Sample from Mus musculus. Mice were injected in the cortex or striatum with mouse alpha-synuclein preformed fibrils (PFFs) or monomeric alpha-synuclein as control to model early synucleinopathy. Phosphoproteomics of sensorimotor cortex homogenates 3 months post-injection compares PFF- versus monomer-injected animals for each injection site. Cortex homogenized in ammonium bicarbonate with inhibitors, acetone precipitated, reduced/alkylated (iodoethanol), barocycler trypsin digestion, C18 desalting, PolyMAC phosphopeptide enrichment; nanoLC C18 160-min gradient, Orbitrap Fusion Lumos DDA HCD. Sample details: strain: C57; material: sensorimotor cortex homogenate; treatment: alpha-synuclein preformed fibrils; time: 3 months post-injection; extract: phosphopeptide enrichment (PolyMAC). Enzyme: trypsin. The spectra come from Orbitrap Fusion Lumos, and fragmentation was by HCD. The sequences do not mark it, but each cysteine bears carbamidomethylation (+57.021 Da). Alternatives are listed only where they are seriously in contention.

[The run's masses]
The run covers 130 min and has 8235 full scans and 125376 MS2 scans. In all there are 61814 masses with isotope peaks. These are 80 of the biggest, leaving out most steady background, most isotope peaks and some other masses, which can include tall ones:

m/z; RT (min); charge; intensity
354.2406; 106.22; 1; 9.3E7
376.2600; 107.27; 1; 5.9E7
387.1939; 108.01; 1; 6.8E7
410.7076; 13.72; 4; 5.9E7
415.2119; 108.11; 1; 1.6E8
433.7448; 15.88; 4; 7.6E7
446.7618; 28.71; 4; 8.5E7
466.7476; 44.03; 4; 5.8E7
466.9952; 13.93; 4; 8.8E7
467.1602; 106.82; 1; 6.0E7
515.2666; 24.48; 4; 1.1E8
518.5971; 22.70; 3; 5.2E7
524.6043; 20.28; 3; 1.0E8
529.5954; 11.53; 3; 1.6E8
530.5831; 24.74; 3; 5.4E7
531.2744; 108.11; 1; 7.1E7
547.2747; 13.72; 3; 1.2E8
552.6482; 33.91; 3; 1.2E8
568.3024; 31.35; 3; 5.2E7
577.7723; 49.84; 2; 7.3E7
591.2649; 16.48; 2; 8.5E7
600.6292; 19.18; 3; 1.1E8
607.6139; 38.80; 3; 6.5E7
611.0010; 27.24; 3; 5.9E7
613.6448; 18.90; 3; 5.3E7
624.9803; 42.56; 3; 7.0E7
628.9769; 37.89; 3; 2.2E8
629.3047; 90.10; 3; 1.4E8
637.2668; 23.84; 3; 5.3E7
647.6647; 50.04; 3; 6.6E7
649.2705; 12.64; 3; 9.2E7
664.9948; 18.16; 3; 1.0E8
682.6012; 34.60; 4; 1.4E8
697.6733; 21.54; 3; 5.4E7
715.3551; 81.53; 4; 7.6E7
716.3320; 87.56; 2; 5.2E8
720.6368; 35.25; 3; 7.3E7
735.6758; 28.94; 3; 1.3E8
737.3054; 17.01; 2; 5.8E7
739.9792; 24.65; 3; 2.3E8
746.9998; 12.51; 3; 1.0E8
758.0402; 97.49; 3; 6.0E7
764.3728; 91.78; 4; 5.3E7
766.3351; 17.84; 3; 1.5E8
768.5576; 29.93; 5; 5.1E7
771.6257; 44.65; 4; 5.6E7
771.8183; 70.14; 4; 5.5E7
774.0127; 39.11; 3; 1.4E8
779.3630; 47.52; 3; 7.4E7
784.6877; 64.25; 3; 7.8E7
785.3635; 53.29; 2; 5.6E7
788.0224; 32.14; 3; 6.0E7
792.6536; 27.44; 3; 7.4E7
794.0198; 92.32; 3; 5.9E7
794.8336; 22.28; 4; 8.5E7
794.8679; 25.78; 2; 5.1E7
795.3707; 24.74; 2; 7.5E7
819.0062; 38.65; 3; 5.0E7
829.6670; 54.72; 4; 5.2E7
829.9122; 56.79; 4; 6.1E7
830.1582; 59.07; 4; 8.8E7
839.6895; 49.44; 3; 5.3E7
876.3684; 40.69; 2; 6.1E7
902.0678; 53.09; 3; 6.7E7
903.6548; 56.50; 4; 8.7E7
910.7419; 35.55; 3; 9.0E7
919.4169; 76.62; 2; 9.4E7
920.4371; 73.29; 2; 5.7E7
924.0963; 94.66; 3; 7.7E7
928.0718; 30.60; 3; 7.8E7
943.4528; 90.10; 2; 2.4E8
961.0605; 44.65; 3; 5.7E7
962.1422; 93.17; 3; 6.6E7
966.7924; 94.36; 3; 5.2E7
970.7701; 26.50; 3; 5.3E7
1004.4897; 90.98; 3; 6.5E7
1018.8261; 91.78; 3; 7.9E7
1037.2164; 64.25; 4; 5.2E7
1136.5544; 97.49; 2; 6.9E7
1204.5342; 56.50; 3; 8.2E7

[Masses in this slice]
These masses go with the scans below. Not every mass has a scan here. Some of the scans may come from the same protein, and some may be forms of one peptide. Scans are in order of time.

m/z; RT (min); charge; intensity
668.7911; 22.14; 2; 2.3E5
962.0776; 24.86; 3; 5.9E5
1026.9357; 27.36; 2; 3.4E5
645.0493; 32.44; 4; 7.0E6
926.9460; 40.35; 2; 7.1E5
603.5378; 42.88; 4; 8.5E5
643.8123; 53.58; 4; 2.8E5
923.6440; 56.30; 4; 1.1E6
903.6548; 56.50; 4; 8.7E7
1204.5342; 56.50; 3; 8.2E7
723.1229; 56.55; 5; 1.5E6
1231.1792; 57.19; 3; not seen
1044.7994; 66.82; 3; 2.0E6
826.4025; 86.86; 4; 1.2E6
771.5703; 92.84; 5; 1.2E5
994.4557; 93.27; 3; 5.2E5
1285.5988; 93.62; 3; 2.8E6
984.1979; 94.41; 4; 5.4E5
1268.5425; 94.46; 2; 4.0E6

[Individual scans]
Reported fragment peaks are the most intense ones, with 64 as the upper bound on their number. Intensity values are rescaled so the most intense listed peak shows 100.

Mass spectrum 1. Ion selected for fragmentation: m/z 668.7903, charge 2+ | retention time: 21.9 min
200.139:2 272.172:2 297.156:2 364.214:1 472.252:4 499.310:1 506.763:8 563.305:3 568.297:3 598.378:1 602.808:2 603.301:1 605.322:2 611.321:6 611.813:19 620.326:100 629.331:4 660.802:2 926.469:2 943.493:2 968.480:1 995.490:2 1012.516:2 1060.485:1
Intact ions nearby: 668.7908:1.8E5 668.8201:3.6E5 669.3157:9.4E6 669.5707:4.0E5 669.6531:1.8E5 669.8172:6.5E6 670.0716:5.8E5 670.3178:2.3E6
Candidate sequences:
1. GGGGS(+79.97)PGACPALGAK - 25%
What each peak is:
200.139 2 y2-H2O
272.172 2 unknown
297.156 2 unknown
364.214 1 unknown
472.252 4 unknown
499.310 1 unknown
506.763 8 unknown
563.305 3 unknown
568.297 3 unknown
598.378 1 unknown
602.808 2 unknown
603.301 1 unknown
605.322 2 unknown
611.321 6 unknown
611.813 19 unknown
620.326 100 unknown
629.331 4 unknown
660.802 2 unknown
926.469 2 unknown
943.493 2 unknown
968.480 1 unknown
995.490 2 unknown
1012.516 2 unknown
1060.485 1 unknown

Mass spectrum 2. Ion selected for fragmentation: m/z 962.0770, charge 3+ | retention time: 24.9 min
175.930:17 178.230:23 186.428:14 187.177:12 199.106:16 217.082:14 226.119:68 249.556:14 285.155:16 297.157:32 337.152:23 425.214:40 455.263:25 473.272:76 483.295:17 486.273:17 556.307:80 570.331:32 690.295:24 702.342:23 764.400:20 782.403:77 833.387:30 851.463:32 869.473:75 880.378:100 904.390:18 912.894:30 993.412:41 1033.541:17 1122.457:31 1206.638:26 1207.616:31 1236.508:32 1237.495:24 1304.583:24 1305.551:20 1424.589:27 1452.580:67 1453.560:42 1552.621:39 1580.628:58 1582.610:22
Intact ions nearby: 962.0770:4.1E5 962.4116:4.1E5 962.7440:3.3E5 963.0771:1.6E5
Candidate sequences:
1. ETVRSEMCENSEQPQAQPET(+79.97)PTQK - 98%
What each peak is:
175.930 17 unknown
178.230 23 unknown
186.428 14 unknown
187.177 12 unknown
199.106 16 int. PT
217.082 14 int. SE
226.119 68 int. QP
249.556 14 unknown
285.155 16 unknown
297.157 32 int. PQA
337.152 23 unknown
425.214 40 int. QPQA
455.263 25 y4-H2O
473.272 76 y4
483.295 17 unknown
486.273 17 b4
556.307 80 y5-H3PO4
570.331 32 unknown
690.295 24 unknown
702.342 23 b6
764.400 20 unknown
782.403 77 y7-H3PO4
833.387 30 b7
851.463 32 unknown
869.473 75 unknown
880.378 100 y7
904.390 18 unknown
912.894 30 unknown
993.412 41 b8
1033.541 17 unknown
1122.457 31 b9
1206.638 26 unknown
1207.616 31 unknown
1236.508 32 b10
1237.495 24 unknown
1304.583 24 y11
1305.551 20 b22++
1424.589 27 unknown
1452.580 67 b12
1453.560 42 unknown
1552.621 39 unknown
1580.628 58 b13
1582.610 22 unknown

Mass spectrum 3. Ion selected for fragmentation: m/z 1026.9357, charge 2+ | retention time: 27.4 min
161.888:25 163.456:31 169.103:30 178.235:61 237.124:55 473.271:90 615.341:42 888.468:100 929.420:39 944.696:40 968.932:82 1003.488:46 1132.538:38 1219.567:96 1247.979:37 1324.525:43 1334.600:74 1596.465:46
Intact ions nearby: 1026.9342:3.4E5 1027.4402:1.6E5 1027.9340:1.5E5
Candidate sequences:
1. YT(+79.97)SSSLDSEDCRVPTQK - 25%
2. YTSS(+79.97)SLDSEDCRVPTQK - 25%
3. YTS(+79.97)SSLDSEDCRVPTQK - 20%
4. Y(+79.97)TSSSLDSEDCRVPTQK - 10%
The fragments leave the site open.
What each peak is for the leading candidate:
161.888 25 unknown
163.456 31 unknown
169.103 30 unknown
178.235 61 unknown
237.124 55 unknown
473.271 90 y4
615.341 42 unknown
888.468 100 y7
929.420 39 unknown
944.696 40 unknown
968.932 82 unknown
1003.488 46 y8
1132.538 38 y9
1219.567 96 y10
1247.979 37 unknown
1324.525 43 unknown
1334.600 74 y11
1596.465 46 unknown

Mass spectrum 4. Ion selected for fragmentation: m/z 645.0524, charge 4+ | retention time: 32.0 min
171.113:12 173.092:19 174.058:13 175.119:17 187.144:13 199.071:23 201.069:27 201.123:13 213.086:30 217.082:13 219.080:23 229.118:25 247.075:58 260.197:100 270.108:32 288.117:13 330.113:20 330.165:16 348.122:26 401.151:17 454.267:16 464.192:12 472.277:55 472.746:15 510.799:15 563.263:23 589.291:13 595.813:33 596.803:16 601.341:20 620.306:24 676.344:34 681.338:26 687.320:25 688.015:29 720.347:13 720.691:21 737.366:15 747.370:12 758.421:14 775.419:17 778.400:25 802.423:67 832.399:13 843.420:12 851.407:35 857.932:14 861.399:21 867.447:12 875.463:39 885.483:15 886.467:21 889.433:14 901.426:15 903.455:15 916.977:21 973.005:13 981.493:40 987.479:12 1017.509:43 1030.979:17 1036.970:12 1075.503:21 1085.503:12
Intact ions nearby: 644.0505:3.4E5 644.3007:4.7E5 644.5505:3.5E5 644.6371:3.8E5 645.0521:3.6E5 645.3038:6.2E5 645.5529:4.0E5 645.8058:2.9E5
Candidate sequences:
1. MDTAVETQPTCRS(+79.97)PSHKVPDLK - 70%
2. MDTAVETQPTCRSPS(+79.97)HKVPDLK - 10%
3. MDTAVETQPT(+79.97)CRSPSHKVPDLK - 10%
The fragments leave the site open.
What each peak is for the leading candidate:
171.113 12 unknown
173.092 19 unknown
174.058 13 unknown
175.119 17 unknown
187.144 13 unknown
199.071 23 unknown
201.069 27 unknown
201.123 13 unknown
213.086 30 unknown
217.082 13 unknown
219.080 23 a2
229.118 25 unknown
247.075 58 b2
260.197 100 y2
270.108 32 int. DTA-H2O
288.117 13 int. DTA
330.113 20 b3-H2O
330.165 16 int. VET
348.122 26 b3
401.151 17 b4-H2O
454.267 16 y4-H2O
464.192 12 unknown
472.277 55 y4
472.746 15 unknown
510.799 15 y9++
563.263 23 unknown
589.291 13 unknown
595.813 33 unknown
596.803 16 unknown
601.341 20 unknown
620.306 24 unknown
676.344 34 unknown
681.338 26 unknown
687.320 25 y17+++
688.015 29 unknown
720.347 13 y18+++
720.691 21 unknown
737.366 15 unknown
747.370 12 unknown
758.421 14 unknown
775.419 17 unknown
778.400 25 unknown
802.423 67 y14-H3PO4++
832.399 13 unknown
843.420 12 unknown
851.407 35 y14++
857.932 14 unknown
861.399 21 unknown
867.447 12 unknown
875.463 39 unknown
885.483 15 unknown
886.467 21 unknown
889.433 14 unknown
901.426 15 unknown
903.455 15 unknown
916.977 21 y16-H3PO4++
973.005 13 unknown
981.493 40 y17-H3PO4++
987.479 12 unknown
1017.509 43 unknown
1030.979 17 unknown
1036.970 12 unknown
1075.503 21 unknown
1085.503 12 unknown

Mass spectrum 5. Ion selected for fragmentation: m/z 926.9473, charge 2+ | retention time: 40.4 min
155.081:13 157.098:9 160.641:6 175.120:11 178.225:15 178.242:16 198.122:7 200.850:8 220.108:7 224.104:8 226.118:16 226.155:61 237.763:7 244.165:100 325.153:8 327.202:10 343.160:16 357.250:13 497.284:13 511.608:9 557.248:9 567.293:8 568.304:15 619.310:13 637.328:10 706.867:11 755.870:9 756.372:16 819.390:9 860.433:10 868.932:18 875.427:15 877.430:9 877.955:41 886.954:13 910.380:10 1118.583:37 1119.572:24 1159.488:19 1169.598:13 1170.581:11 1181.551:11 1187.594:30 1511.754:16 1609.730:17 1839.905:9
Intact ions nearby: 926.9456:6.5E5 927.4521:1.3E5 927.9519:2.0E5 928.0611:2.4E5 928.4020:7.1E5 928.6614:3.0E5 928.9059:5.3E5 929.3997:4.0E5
Candidate sequences:
1. GPSTPKS(+79.97)PGASNFSTLPK - 90%
What each peak is:
155.081 13 b2
157.098 9 unknown
160.641 6 unknown
175.120 11 unknown
178.225 15 unknown
178.242 16 unknown
198.122 7 unknown
200.850 8 unknown
220.108 7 unknown
224.104 8 b3-H2O
226.118 16 int. PGA
226.155 61 y2-H2O
237.763 7 unknown
244.165 100 y2
325.153 8 b4-H2O
327.202 10 int. TPK
343.160 16 b4
357.250 13 y3
497.284 13 unknown
511.608 9 unknown
557.248 9 unknown
567.293 8 unknown
568.304 15 b6
619.310 13 unknown
637.328 10 b7-H3PO4
706.867 11 unknown
755.870 9 y14++
756.372 16 b16-H3PO4++
819.390 9 unknown
860.433 10 unknown
868.932 18 unknown
875.427 15 unknown
877.430 9 unknown
877.955 41 parent-H3PO4++
886.954 13 unknown
910.380 10 unknown
1118.583 37 y11
1119.572 24 unknown
1159.488 19 unknown
1169.598 13 unknown
1170.581 11 unknown
1181.551 11 unknown
1187.594 30 y12-H3PO4
1511.754 16 b16-H3PO4
1609.730 17 b16
1839.905 9 unknown

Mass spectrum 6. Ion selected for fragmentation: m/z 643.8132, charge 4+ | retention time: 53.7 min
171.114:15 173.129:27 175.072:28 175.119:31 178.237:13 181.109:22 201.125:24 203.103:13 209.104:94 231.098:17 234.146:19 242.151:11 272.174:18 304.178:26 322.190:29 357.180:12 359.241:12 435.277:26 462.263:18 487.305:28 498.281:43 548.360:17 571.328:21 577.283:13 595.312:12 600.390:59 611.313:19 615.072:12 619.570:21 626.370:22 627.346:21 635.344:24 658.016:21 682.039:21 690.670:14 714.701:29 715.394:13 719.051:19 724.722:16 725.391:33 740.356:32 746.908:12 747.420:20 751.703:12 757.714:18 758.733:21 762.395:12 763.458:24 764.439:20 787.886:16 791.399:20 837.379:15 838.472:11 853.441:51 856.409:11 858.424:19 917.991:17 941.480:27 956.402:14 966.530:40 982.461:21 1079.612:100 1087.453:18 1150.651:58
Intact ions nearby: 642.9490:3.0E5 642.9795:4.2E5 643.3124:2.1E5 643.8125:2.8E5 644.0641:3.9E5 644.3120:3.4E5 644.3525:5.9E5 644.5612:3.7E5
Candidate sequences:
1. SSQSLHCLS(+79.97)PRQPNHYLQALR - 90%
2. SSQS(+79.97)LHCLSPRQPNHYLQALR - 5%
The fragments leave the site open.
What each peak is for the leading candidate:
171.114 15 unknown
173.129 27 unknown
175.072 28 b2
175.119 31 y1
178.237 13 unknown
181.109 22 unknown
201.125 24 unknown
203.103 13 unknown
209.104 94 unknown
231.098 17 unknown
234.146 19 unknown
242.151 11 unknown
272.174 18 unknown
304.178 26 unknown
322.190 29 unknown
357.180 12 unknown
359.241 12 y3
435.277 26 unknown
462.263 18 unknown
487.305 28 y4
498.281 43 y12+++
548.360 17 unknown
571.328 21 unknown
577.283 13 unknown
595.312 12 unknown
600.390 59 y5
611.313 19 unknown
615.072 12 unknown
619.570 21 unknown
626.370 22 unknown
627.346 21 unknown
635.344 24 unknown
658.016 21 unknown
682.039 21 unknown
690.670 14 y16+++
714.701 29 unknown
715.394 13 unknown
719.051 19 unknown
724.722 16 unknown
725.391 33 unknown
740.356 32 unknown
746.908 12 y12++
747.420 20 unknown
751.703 12 unknown
757.714 18 unknown
758.733 21 unknown
762.395 12 unknown
763.458 24 y6
764.439 20 unknown
787.886 16 b14-H3PO4++
791.399 20 unknown
837.379 15 unknown
838.472 11 unknown
853.441 51 unknown
856.409 11 b15-H3PO4++
858.424 19 unknown
917.991 17 y15-H3PO4++
941.480 27 unknown
956.402 14 unknown
966.530 40 unknown
982.461 21 b9-H3PO4
1079.612 100 unknown
1087.453 18 unknown
1150.651 58 unknown
Looks chimeric with: HALIIYDDLSK [z=2] - b2 209.104, y2 234.146, b3 322.190, b4 435.277, b5 548.360, y5 577.283, y7 853.441, b8 941.480

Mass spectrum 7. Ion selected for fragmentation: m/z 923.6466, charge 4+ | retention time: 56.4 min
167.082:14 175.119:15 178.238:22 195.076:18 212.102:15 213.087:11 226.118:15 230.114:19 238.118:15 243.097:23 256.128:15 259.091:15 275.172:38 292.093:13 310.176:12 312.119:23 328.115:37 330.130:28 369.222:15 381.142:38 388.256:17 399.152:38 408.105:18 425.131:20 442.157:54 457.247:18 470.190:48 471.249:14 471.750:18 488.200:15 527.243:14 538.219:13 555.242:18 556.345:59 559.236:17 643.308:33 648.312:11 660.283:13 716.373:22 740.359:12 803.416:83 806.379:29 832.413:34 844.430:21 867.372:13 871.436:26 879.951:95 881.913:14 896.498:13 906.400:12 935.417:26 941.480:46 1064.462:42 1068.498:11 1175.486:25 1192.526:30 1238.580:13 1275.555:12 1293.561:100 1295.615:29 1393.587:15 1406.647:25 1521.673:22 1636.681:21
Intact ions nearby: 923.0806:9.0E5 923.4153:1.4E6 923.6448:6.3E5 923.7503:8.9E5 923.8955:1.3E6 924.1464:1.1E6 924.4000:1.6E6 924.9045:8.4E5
Candidate sequences:
1. (+42.01)-AESSAATQS(+79.97)PSVSSSSSGAEPSALGGGGGS(+79.97)PGACPALGAK - 75%
What each peak is:
167.082 14 unknown
175.119 15 unknown
178.238 22 unknown
195.076 18 unknown
212.102 15 int. SAA-H2O
213.087 11 unknown
226.118 15 int. PGA
230.114 19 int. SAA
238.118 15 int. PSA-H2O
243.097 23 b2
256.128 15 int. PSA
259.091 15 unknown
275.172 38 y3
292.093 13 unknown
310.176 12 unknown
312.119 23 b3-H2O
328.115 37 unknown
330.130 28 b3
369.222 15 unknown
381.142 38 unknown
388.256 17 y4
399.152 38 b4-H2O
408.105 18 unknown
425.131 20 unknown
442.157 54 unknown
457.247 18 unknown
470.190 48 b5-H2O
471.249 14 y10++
471.750 18 unknown
488.200 15 b5
527.243 14 unknown
538.219 13 unknown
555.242 18 unknown
556.345 59 y6
559.236 17 b6
643.308 33 unknown
648.312 11 y16-H3PO4++
660.283 13 b7
716.373 22 y7
740.359 12 unknown
803.416 83 unknown
806.379 29 unknown
832.413 34 y20-H3PO4++
844.430 21 y9
867.372 13 unknown
871.436 26 unknown
879.951 95 unknown
881.913 14 unknown
896.498 13 unknown
906.400 12 unknown
935.417 26 unknown
941.480 46 y10
1064.462 42 unknown
1068.498 11 unknown
1175.486 25 unknown
1192.526 30 unknown
1238.580 13 y15-H3PO4
1275.555 12 unknown
1293.561 100 unknown
1295.615 29 y16-H3PO4
1393.587 15 y16
1406.647 25 unknown
1521.673 22 unknown
1636.681 21 unknown

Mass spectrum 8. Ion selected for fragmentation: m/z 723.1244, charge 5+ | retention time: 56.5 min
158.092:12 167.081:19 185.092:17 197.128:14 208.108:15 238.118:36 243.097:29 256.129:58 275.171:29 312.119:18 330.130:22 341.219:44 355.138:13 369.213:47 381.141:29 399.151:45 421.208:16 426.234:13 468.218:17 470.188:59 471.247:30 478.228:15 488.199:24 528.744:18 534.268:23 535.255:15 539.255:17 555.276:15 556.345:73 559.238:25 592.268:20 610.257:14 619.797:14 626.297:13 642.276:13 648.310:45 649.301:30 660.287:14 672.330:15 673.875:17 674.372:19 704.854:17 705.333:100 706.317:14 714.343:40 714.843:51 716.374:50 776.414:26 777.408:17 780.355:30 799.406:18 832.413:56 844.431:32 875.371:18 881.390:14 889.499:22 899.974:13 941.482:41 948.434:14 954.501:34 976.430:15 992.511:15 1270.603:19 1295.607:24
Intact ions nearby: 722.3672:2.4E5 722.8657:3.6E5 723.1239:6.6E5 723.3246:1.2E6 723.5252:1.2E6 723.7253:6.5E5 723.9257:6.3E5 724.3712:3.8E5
Candidate sequences:
1. (+42.01)-AESSAATQSPSVSSSSSGAEPSALGGGGGS(+79.97)PGACPALGAK - 90%
What each peak is:
158.092 12 unknown
167.081 19 int. SP-H2O
185.092 17 int. SP
197.128 14 unknown
208.108 15 unknown
238.118 36 int. PSA-H2O
243.097 29 b2
256.129 58 int. PSA
275.171 29 y3
312.119 18 b3-H2O
330.130 22 b3
341.219 44 unknown
355.138 13 unknown
369.213 47 int. PSAL
381.141 29 unknown
399.151 45 b4-H2O
421.208 16 unknown
426.234 13 int. PSALG
468.218 17 unknown
470.188 59 b5-H2O
471.247 30 y10++
478.228 15 unknown
488.199 24 b5
528.744 18 unknown
534.268 23 y12-H3PO4++
535.255 15 unknown
539.255 17 unknown
555.276 15 unknown
556.345 73 y6
559.238 25 b6
592.268 20 unknown
610.257 14 unknown
619.797 14 y15-H3PO4++
626.297 13 unknown
642.276 13 b7-H2O
648.310 45 y16-H3PO4++
649.301 30 unknown
660.287 14 b7
672.330 15 unknown
673.875 17 unknown
674.372 19 unknown
704.854 17 y17-H3PO4++
705.333 100 unknown
706.317 14 unknown
714.343 40 unknown
714.843 51 unknown
716.374 50 y7
776.414 26 unknown
777.408 17 unknown
780.355 30 y18-H2O++
799.406 18 unknown
832.413 56 y20-H3PO4++
844.431 32 y9
875.371 18 b9
881.390 14 y20++
889.499 22 unknown
899.974 13 unknown
941.482 41 y10
948.434 14 unknown
954.501 34 unknown
976.430 15 unknown
992.511 15 unknown
1270.603 19 unknown
1295.607 24 y16-H3PO4

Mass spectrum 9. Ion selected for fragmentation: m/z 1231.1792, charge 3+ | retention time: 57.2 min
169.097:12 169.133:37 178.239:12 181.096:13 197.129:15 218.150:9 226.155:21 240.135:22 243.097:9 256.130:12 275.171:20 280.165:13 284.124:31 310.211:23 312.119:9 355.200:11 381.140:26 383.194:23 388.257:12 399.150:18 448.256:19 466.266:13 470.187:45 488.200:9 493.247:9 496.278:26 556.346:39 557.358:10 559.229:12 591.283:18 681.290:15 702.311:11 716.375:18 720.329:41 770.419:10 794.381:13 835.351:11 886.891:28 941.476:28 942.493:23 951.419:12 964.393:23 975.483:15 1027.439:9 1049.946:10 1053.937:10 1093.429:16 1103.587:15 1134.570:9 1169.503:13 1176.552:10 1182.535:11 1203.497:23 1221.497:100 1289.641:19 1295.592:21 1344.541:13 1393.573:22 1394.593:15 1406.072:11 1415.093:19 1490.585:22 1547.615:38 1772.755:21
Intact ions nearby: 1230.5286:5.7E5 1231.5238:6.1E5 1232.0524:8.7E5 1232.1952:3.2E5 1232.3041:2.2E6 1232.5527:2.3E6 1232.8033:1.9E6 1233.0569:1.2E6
Compared with scan 8, the neutral mass is about 79.93 Da heavier. Recurring here: that scan's b2, b5, b6, y3, y6, y7 and y10.
Candidate sequences:
1. (+42.01)-AESSAATQS(+79.97)PSVSSSSSGAEPSALGGGGGS(+79.97)PGACPALGAK - 70%
2. (+42.01)-AESSAATQSPS(+79.97)VSSSSSGAEPSALGGGGGS(+79.97)PGACPALGAK - 5%
The fragments leave the site open.
What each peak is for the leading candidate:
169.097 12 unknown
169.133 37 unknown
178.239 12 unknown
181.096 13 unknown
197.129 15 unknown
218.150 9 y2
226.155 21 unknown
240.135 22 unknown
243.097 9 b2
256.130 12 int. PSA
275.171 20 y3
280.165 13 unknown
284.124 31 unknown
310.211 23 unknown
312.119 9 b3-H2O
355.200 11 unknown
381.140 26 unknown
383.194 23 unknown
388.257 12 y4
399.150 18 b4-H2O
448.256 19 unknown
466.266 13 unknown
470.187 45 b5-H2O
488.200 9 b5
493.247 9 unknown
496.278 26 unknown
556.346 39 y6
557.358 10 unknown
559.229 12 b6
591.283 18 y14-H3PO4++
681.290 15 unknown
702.311 11 unknown
716.375 18 y7
720.329 41 unknown
770.419 10 unknown
794.381 13 unknown
835.351 11 unknown
886.891 28 unknown
941.476 28 y10
942.493 23 unknown
951.419 12 unknown
964.393 23 unknown
975.483 15 unknown
1027.439 9 unknown
1049.946 10 unknown
1053.937 10 unknown
1093.429 16 unknown
1103.587 15 unknown
1134.570 9 unknown
1169.503 13 unknown
1176.552 10 unknown
1182.535 11 unknown
1203.497 23 unknown
1221.497 100 unknown
1289.641 19 unknown
1295.592 21 y16-H3PO4
1344.541 13 unknown
1393.573 22 y16
1394.593 15 unknown
1406.072 11 unknown
1415.093 19 unknown
1490.585 22 unknown
1547.615 38 unknown
1772.755 21 unknown

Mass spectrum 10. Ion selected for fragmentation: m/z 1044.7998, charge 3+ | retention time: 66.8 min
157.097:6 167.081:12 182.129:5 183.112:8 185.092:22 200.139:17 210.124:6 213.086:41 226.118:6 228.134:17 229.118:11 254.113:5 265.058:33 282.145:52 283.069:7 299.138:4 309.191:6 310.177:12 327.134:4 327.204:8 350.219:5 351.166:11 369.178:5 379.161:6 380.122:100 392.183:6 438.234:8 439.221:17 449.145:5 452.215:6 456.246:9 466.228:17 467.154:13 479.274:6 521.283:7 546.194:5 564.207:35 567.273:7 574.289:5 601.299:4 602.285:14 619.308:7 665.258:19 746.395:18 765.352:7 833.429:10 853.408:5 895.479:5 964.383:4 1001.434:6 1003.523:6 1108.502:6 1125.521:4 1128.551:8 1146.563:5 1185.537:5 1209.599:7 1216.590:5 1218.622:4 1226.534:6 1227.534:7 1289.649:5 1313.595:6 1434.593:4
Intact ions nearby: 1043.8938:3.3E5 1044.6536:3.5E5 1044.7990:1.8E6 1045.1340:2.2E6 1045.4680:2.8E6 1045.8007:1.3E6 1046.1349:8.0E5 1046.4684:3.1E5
Candidate sequences:
1. QVVEYYASQGIS(+79.97)PGAPRPSTPAMTPSPS(+79.97)P - 60%
2. QVVEYYASQGISPGAPRPST(+79.97)PAMTPSPS(+79.97)P - 20%
3. QVVEYYASQGISPGAPRPS(+79.97)TPAMTPSPS(+79.97)P - 10%
The fragments leave the site open.
What each peak is for the leading candidate:
157.097 6 unknown
167.081 12 unknown
182.129 5 unknown
183.112 8 unknown
185.092 22 y2-H3PO4
200.139 17 a2
210.124 6 b2-H2O
213.086 41 unknown
226.118 6 int. PGA
228.134 17 b2
229.118 11 int. VE
254.113 5 unknown
265.058 33 y2-H2O
282.145 52 y3-H3PO4
283.069 7 y2
299.138 4 int. YY-CO
309.191 6 b3-H2O
310.177 12 b3-NH3
327.134 4 int. YY
327.204 8 b3
350.219 5 unknown
351.166 11 unknown
369.178 5 y4-H3PO4
379.161 6 unknown
380.122 100 y3
392.183 6 int. VEY
438.234 8 b4-H2O
439.221 17 b4-NH3
449.145 5 y4-H2O
452.215 6 unknown
456.246 9 b4
466.228 17 y5-H3PO4
467.154 13 y4
479.274 6 int. PGAPR
521.283 7 unknown
546.194 5 y5-H2O
564.207 35 y5
567.273 7 y6-H3PO4
574.289 5 unknown
601.299 4 b5-H2O
602.285 14 b5-NH3
619.308 7 b5
665.258 19 y6
746.395 18 unknown
765.352 7 b6-NH3
833.429 10 unknown
853.408 5 b7
895.479 5 unknown
964.383 4 y9
1001.434 6 unknown
1003.523 6 unknown
1108.502 6 b10-NH3
1125.521 4 b10
1128.551 8 unknown
1146.563 5 unknown
1185.537 5 unknown
1209.599 7 unknown
1216.590 5 unknown
1218.622 4 unknown
1226.534 6 unknown
1227.534 7 unknown
1289.649 5 unknown
1313.595 6 unknown
1434.593 4 unknown

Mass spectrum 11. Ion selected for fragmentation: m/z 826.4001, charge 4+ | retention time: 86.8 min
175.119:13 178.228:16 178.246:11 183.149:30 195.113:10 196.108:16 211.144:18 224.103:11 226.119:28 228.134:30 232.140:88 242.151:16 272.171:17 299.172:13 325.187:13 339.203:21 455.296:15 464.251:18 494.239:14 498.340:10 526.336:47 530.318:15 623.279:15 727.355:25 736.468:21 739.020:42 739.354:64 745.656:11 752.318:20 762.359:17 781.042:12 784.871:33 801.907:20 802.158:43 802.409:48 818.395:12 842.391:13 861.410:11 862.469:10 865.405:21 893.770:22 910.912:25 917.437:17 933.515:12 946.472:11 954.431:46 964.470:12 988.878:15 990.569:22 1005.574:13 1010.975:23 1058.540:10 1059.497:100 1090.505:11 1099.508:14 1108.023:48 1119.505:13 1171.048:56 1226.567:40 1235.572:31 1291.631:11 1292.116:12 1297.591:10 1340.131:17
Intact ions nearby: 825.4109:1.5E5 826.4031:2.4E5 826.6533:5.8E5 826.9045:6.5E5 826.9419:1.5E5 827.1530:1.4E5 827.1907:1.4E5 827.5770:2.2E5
Candidate sequences:
1. KVQVAPLQGS(+79.97)PPLSHDDRGFEVIEEFDGR - 99%
What each peak is:
175.119 13 y1
178.228 16 unknown
178.246 11 unknown
183.149 30 unknown
195.113 10 int. PP
196.108 16 unknown
211.144 18 b2-NH3
224.103 11 unknown
226.119 28 unknown
228.134 30 int. VQ
232.140 88 y2
242.151 16 int. LQ
272.171 17 unknown
299.172 13 int. QVA
325.187 13 unknown
339.203 21 b3-NH3
455.296 15 b4
464.251 18 unknown
494.239 14 y4
498.340 10 a5
526.336 47 b5
530.318 15 unknown
623.279 15 y5
727.355 25 y12++
736.468 21 b7
739.020 42 y19+++
739.354 64 y19+++ isotope
745.656 11 unknown
752.318 20 y6
762.359 17 unknown
781.042 12 unknown
784.871 33 y13++
801.907 20 parent-H3PO4++++
802.158 43 parent-H3PO4++++ isotope
802.409 48 parent-H3PO4++++ 2nd isotope
818.395 12 unknown
842.391 13 y14++
861.410 11 unknown
862.469 10 unknown
865.405 21 y7
893.770 22 unknown
910.912 25 y15++
917.437 17 unknown
933.515 12 unknown
946.472 11 y8-H2O
954.431 46 y16++
964.470 12 y8
988.878 15 unknown
990.569 22 b10-H3PO4
1005.574 13 unknown
1010.975 23 y17++
1058.540 10 unknown
1059.497 100 y18++
1090.505 11 unknown
1099.508 14 y19-NH3++
1108.023 48 y19++
1119.505 13 unknown
1171.048 56 y21-H3PO4++
1226.567 40 unknown
1235.572 31 unknown
1291.631 11 y23-H3PO4++
1292.116 12 unknown
1297.591 10 y11
1340.131 17 y24-H3PO4++

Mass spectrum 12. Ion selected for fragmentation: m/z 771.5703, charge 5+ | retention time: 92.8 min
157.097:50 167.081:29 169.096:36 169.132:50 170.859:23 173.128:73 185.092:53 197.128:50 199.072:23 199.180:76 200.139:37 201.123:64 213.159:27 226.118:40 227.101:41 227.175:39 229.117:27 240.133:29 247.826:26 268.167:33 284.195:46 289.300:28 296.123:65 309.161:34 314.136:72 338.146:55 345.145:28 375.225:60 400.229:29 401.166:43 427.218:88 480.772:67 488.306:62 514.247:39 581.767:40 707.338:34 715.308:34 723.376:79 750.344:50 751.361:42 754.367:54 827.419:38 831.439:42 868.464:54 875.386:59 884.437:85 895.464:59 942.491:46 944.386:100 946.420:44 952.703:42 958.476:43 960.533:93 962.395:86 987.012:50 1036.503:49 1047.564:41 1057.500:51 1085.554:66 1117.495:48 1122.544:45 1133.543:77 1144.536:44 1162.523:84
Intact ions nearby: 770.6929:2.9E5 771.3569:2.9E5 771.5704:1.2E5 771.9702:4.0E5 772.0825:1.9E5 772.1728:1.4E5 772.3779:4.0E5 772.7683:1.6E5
Candidate sequences:
1. AEHICTYSLSPSELPVASVEKDS(+79.97)PESPFEVIIDK - 45%
2. AEHICTYSLSPSELPVAS(+79.97)VEKDSPESPFEVIIDK - 30%
3. AEHICTYSLSPS(+79.97)ELPVASVEKDSPESPFEVIIDK - 5%
The fragments leave the site open.
What each peak is for the leading candidate:
157.097 50 unknown
167.081 29 unknown
169.096 36 unknown
169.132 50 unknown
170.859 23 unknown
173.128 73 unknown
185.092 53 unknown
197.128 50 unknown
199.072 23 unknown
199.180 76 unknown
200.139 37 unknown
201.123 64 unknown
213.159 27 unknown
226.118 40 b4++
227.101 41 unknown
227.175 39 unknown
229.117 27 unknown
240.133 29 unknown
247.826 26 unknown
268.167 33 int. PVA
284.195 46 unknown
289.300 28 unknown
296.123 65 int. PSE-H2O
309.161 34 unknown
314.136 72 int. PSE
338.146 55 b3
345.145 28 unknown
375.225 60 y3
400.229 29 unknown
401.166 43 int. SPSE
427.218 88 int. PSEL
480.772 67 y8++
488.306 62 y4
514.247 39 unknown
581.767 40 b10++
707.338 34 unknown
715.308 34 unknown
723.376 79 unknown
750.344 50 unknown
751.361 42 unknown
754.367 54 unknown
827.419 38 unknown
831.439 42 unknown
868.464 54 unknown
875.386 59 b7
884.437 85 unknown
895.464 59 unknown
942.491 46 unknown
944.386 100 b8-H2O
946.420 44 unknown
952.703 42 unknown
958.476 43 unknown
960.533 93 y8
962.395 86 b8
987.012 50 unknown
1036.503 49 unknown
1047.564 41 y9
1057.500 51 unknown
1085.554 66 unknown
1117.495 48 unknown
1122.544 45 unknown
1133.543 77 y20++
1144.536 44 unknown
1162.523 84 b10

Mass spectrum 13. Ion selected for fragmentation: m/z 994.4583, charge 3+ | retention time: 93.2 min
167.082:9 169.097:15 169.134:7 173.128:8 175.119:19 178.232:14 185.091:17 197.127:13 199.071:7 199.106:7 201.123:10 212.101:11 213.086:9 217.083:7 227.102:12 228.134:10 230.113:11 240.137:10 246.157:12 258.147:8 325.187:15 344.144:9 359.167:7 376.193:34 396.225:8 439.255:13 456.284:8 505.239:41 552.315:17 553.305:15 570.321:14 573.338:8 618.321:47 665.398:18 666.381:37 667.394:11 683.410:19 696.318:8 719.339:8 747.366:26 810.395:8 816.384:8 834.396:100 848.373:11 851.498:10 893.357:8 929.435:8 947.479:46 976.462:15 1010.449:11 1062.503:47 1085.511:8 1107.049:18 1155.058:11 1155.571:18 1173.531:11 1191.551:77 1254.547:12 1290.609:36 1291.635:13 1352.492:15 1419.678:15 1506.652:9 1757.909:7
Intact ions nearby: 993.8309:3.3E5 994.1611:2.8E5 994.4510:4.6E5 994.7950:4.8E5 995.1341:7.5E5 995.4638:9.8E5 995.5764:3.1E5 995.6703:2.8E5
Candidate sequences:
1. QTLINIPALNDS(+79.97)DSEVEDISEIESNR - 70%
2. QTLINIPALNDSDS(+79.97)EVEDISEIESNR - 25%
The fragments leave the site open.
What each peak is for the leading candidate:
167.082 9 unknown
169.097 15 int. PA
169.134 7 unknown
173.128 8 int. IS-CO
175.119 19 y1
178.232 14 unknown
185.091 17 unknown
197.127 13 unknown
199.071 7 int. SE-H2O
199.106 7 unknown
201.123 10 int. IS
212.101 11 b2-H2O
213.086 9 b2-NH3
217.083 7 int. SE
227.102 12 unknown
228.134 10 int. IN
230.113 11 b2
240.137 10 unknown
246.157 12 unknown
258.147 8 unknown
325.187 15 b3-H2O
344.144 9 int. VED
359.167 7 y3-NH3
376.193 34 y3
396.225 8 int. NIPA
439.255 13 b4-NH3
456.284 8 b4
505.239 41 y4
552.315 17 b5-H2O
553.305 15 unknown
570.321 14 b5
573.338 8 unknown
618.321 47 y5
665.398 18 b6-H2O
666.381 37 b6-NH3
667.394 11 unknown
683.410 19 b6
696.318 8 unknown
719.339 8 unknown
747.366 26 y6
810.395 8 unknown
816.384 8 y7-H2O
834.396 100 y7
848.373 11 unknown
851.498 10 b8
893.357 8 unknown
929.435 8 unknown
947.479 46 y8
976.462 15 unknown
1010.449 11 unknown
1062.503 47 y9
1085.511 8 unknown
1107.049 18 unknown
1155.058 11 unknown
1155.571 18 unknown
1173.531 11 y10-H2O
1191.551 77 y10
1254.547 12 y22-H2O++
1290.609 36 y11
1291.635 13 unknown
1352.492 15 unknown
1419.678 15 unknown
1506.652 9 unknown
1757.909 7 unknown

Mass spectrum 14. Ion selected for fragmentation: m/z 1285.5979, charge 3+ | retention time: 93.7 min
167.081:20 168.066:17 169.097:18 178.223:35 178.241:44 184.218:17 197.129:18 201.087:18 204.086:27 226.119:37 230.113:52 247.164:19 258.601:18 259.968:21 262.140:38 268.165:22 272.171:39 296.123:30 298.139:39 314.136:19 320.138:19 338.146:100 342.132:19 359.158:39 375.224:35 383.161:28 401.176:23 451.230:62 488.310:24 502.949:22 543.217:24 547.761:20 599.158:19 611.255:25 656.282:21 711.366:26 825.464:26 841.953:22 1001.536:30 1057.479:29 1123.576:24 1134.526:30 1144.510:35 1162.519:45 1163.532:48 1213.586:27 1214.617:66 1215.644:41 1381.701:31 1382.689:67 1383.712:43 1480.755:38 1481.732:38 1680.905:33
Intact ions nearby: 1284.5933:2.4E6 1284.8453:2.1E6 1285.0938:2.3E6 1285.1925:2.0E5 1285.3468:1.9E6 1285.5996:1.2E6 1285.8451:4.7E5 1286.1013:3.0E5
Candidate sequences:
1. AEHICTYSLSPSELPVASVEKDSPES(+79.97)PFEVIIDK picked at isotope +1 - 30%
2. AEHICTYSLSPSELPVASVEKDS(+79.97)PESPFEVIIDK picked at isotope +1 - 15%
3. AEHICTYSLSPS(+79.97)ELPVASVEKDSPESPFEVIIDK picked at isotope +1 - 10%
The fragments leave the site open.
What each peak is for the leading candidate:
167.081 20 unknown
168.066 17 unknown
169.097 18 unknown
178.223 35 unknown
178.241 44 unknown
184.218 17 unknown
197.129 18 unknown
201.087 18 b2
204.086 27 unknown
226.119 37 b4++
230.113 52 unknown
247.164 19 unknown
258.601 18 unknown
259.968 21 unknown
262.140 38 y2
268.165 22 int. PVA
272.171 39 unknown
296.123 30 int. PSE-H2O
298.139 39 unknown
314.136 19 int. PSE
320.138 19 b3-H2O
338.146 100 b3
342.132 19 unknown
359.158 39 unknown
375.224 35 y3
383.161 28 unknown
401.176 23 unknown
451.230 62 b4
488.310 24 y4
502.949 22 unknown
543.217 24 unknown
547.761 20 unknown
599.158 19 unknown
611.255 25 b5
656.282 21 unknown
711.366 26 unknown
825.464 26 unknown
841.953 22 unknown
1001.536 30 unknown
1057.479 29 b9-H2O
1123.576 24 unknown
1134.526 30 a10
1144.510 35 b10-H2O
1162.519 45 b10
1163.532 48 b10 isotope
1213.586 27 unknown
1214.617 66 unknown
1215.644 41 unknown
1381.701 31 unknown
1382.689 67 unknown
1383.712 43 unknown
1480.755 38 unknown
1481.732 38 unknown
1680.905 33 unknown

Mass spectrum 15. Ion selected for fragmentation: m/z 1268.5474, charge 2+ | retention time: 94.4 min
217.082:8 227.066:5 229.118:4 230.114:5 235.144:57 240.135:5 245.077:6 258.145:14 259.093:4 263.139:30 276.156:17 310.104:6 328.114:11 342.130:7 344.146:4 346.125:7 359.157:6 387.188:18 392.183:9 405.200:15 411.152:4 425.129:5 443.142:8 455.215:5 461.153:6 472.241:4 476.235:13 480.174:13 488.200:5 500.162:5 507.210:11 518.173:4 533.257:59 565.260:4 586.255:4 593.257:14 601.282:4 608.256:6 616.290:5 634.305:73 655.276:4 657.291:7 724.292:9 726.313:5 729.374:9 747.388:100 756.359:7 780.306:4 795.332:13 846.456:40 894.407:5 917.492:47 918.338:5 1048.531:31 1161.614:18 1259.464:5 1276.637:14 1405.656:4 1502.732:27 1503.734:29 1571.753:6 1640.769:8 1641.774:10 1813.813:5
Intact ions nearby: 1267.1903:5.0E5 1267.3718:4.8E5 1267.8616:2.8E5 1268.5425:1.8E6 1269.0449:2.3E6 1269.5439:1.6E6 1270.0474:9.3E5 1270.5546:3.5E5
Candidate sequences:
1. YVEDTDGSS(+79.97)PEDLMAVLTGAEEK - 80%
2. YVEDTDGS(+79.97)SPEDLMAVLTGAEEK - 5%
The fragments leave the site open.
What each peak is for the leading candidate:
217.082 8 int. DT
227.066 5 int. ED-H2O
229.118 4 int. VE
230.114 5 int. TGA
235.144 57 a2
240.135 5 unknown
245.077 6 int. ED
258.145 14 y2-H2O
259.093 4 int. EE
263.139 30 b2
276.156 17 y2
310.104 6 unknown
328.114 11 int. EDT-H2O
342.130 7 int. PED
344.146 4 int. VED
346.125 7 int. EDT
359.157 6 int. TGAE
387.188 18 y3-H2O
392.183 9 b3
405.200 15 y3
411.152 4 unknown
425.129 5 unknown
443.142 8 unknown
455.215 5 int. PEDL
461.153 6 int. EDTD
472.241 4 unknown
476.235 13 y4
480.174 13 unknown
488.200 5 unknown
500.162 5 unknown
507.210 11 b4
518.173 4 unknown
533.257 59 y5
565.260 4 unknown
586.255 4 int. PEDLM
593.257 14 unknown
601.282 4 unknown
608.256 6 b5
616.290 5 y6-H2O
634.305 73 y6
655.276 4 unknown
657.291 7 int. PEDLMA
724.292 9 unknown
726.313 5 unknown
729.374 9 y7-H2O
747.388 100 y7
756.359 7 unknown
780.306 4 b7
795.332 13 unknown
846.456 40 y8
894.407 5 unknown
917.492 47 y9
918.338 5 unknown
1048.531 31 y10
1161.614 18 y11
1259.464 5 unknown
1276.637 14 y12
1405.656 4 unknown
1502.732 27 y14
1503.734 29 y14 isotope
1571.753 6 y15-H3PO4
1640.769 8 unknown
1641.774 10 unknown
1813.813 5 unknown

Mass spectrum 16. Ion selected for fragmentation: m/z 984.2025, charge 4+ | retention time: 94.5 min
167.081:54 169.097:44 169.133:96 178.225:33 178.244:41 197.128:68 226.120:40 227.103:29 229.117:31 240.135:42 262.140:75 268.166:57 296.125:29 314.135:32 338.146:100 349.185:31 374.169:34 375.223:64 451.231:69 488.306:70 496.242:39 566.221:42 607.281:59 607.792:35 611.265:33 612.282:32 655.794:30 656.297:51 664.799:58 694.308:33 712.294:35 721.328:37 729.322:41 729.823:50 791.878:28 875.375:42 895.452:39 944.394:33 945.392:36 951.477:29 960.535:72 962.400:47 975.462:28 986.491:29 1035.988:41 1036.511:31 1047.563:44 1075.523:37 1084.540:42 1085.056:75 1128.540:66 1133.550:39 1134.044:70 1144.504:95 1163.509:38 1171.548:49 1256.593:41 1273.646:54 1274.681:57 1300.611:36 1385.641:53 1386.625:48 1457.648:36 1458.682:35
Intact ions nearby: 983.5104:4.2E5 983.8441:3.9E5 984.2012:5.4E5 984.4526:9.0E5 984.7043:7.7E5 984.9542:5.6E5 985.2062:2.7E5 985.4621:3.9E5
Candidate sequences:
1. AEHICTYSLS(+79.97)PSELPVASVEKDS(+79.97)PESPFEVIIDK - 60%
2. AEHICTYSLS(+79.97)PSELPVAS(+79.97)VEKDSPESPFEVIIDK - 35%
The fragments leave the site open.
What each peak is for the leading candidate:
167.081 54 unknown
169.097 44 unknown
169.133 96 unknown
178.225 33 unknown
178.244 41 unknown
197.128 68 unknown
226.120 40 b4++
227.103 29 unknown
229.117 31 unknown
240.135 42 unknown
262.140 75 y2
268.166 57 int. PVA
296.125 29 int. PSE-H2O
314.135 32 int. PSE
338.146 100 b3
349.185 31 unknown
374.169 34 int. PFE
375.223 64 y3
451.231 69 b4
488.306 70 y4
496.242 39 unknown
566.221 42 unknown
607.281 59 unknown
607.792 35 unknown
611.265 33 b5
612.282 32 unknown
655.794 30 unknown
656.297 51 unknown
664.799 58 b12-H3PO4++
694.308 33 b6-H2O
712.294 35 b6
721.328 37 unknown
729.322 41 b13-H3PO4++
729.823 50 b13-H3PO4++ isotope
791.878 28 unknown
875.375 42 b7
895.452 39 unknown
944.394 33 b8-H2O
945.392 36 b8-H2O isotope
951.477 29 unknown
960.535 72 y8
962.400 47 b8
975.462 28 unknown
986.491 29 y18-H3PO4++
1035.988 41 unknown
1036.511 31 unknown
1047.563 44 y9
1075.523 37 unknown
1084.540 42 y20-H3PO4++
1085.056 75 unknown
1128.540 66 unknown
1133.550 39 y20++
1134.044 70 y20++ isotope
1144.504 95 b10-H3PO4
1163.509 38 unknown
1171.548 49 unknown
1256.593 41 unknown
1273.646 54 y11
1274.681 57 unknown
1300.611 36 unknown
1385.641 53 unknown
1386.625 48 unknown
1457.648 36 b13-H3PO4
1458.682 35 unknown

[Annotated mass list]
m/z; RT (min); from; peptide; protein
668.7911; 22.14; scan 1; GGGGS(+79.97)PGACPALGAK (only a guess); Rtn3, if the peptide is right
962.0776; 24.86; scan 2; ETVRSEMCENSEQPQAQPET(+79.97)PTQK; Rtn3
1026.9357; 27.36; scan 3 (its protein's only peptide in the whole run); YT(+79.97)SSSLDSEDCRVPTQK (only a guess); Tenm2, if the peptide is right (rests on one peptide)
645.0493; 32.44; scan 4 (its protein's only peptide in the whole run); MDTAVETQPTCRS(+79.97)PSHKVPDLK (site uncertain); Chrna4 (rests on one peptide)
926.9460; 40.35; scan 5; GPSTPKS(+79.97)PGASNFSTLPK; Usp15
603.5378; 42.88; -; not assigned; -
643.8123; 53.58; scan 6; SSQSLHCLS(+79.97)PRQPNHYLQALR (site uncertain); Cpne6
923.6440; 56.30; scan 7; (+42.01)-AESSAATQS(+79.97)PSVSSSSSGAEPSALGGGGGS(+79.97)PGACPALGAK (uncertain); Rtn3, if the peptide is right
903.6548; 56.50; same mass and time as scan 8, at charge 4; (+42.01)-AESSAATQSPSVSSSSSGAEPSALGGGGGS(+79.97)PGACPALGAK; Rtn3
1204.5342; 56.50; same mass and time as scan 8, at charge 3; (+42.01)-AESSAATQSPSVSSSSSGAEPSALGGGGGS(+79.97)PGACPALGAK; Rtn3
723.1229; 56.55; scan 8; (+42.01)-AESSAATQSPSVSSSSSGAEPSALGGGGGS(+79.97)PGACPALGAK; Rtn3
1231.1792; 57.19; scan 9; (+42.01)-AESSAATQS(+79.97)PSVSSSSSGAEPSALGGGGGS(+79.97)PGACPALGAK (uncertain); Rtn3, if the peptide is right
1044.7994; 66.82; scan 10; QVVEYYASQGIS(+79.97)PGAPRPSTPAMTPSPS(+79.97)P (site uncertain); Cpne6
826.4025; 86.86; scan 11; KVQVAPLQGS(+79.97)PPLSHDDRGFEVIEEFDGR; Tjp2
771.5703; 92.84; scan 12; AEHICTYSLSPSELPVASVEKDS(+79.97)PESPFEVIIDK (only a guess); Rtn3, if the peptide is right
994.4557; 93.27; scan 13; QTLINIPALNDS(+79.97)DSEVEDISEIESNR (site uncertain); Tjp2
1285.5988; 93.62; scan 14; AEHICTYSLSPSELPVASVEKDSPES(+79.97)PFEVIIDK picked at isotope +1 (only a guess); Rtn3, if the peptide is right
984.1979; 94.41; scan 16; AEHICTYSLS(+79.97)PSELPVASVEKDS(+79.97)PESPFEVIIDK (site uncertain); Rtn3
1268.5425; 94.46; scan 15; YVEDTDGSS(+79.97)PEDLMAVLTGAEEK (site uncertain); Rtn3

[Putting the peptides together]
- Scans 2, 8, 15 and 16: 4 peptides of Reticulon-3 (Rtn3, Q9ES97). These scans cover residues 2-41, 208-241, 505-528 and 589-611 of its 964 residues. Scans 1, 7, 9, 12 and 14 may belong here too.
- Scans 6 and 10: 2 peptides of Copine-6 (Cpne6, Q9Z140). These scans cover residues 322-342 and 529-557 of its 557 residues.
- Scans 11 and 13: 2 peptides of Tight junction protein 2 (Tjp2, Q9Z0U1). These scans cover residues 98-126 and 367-392 of its 1167 residues.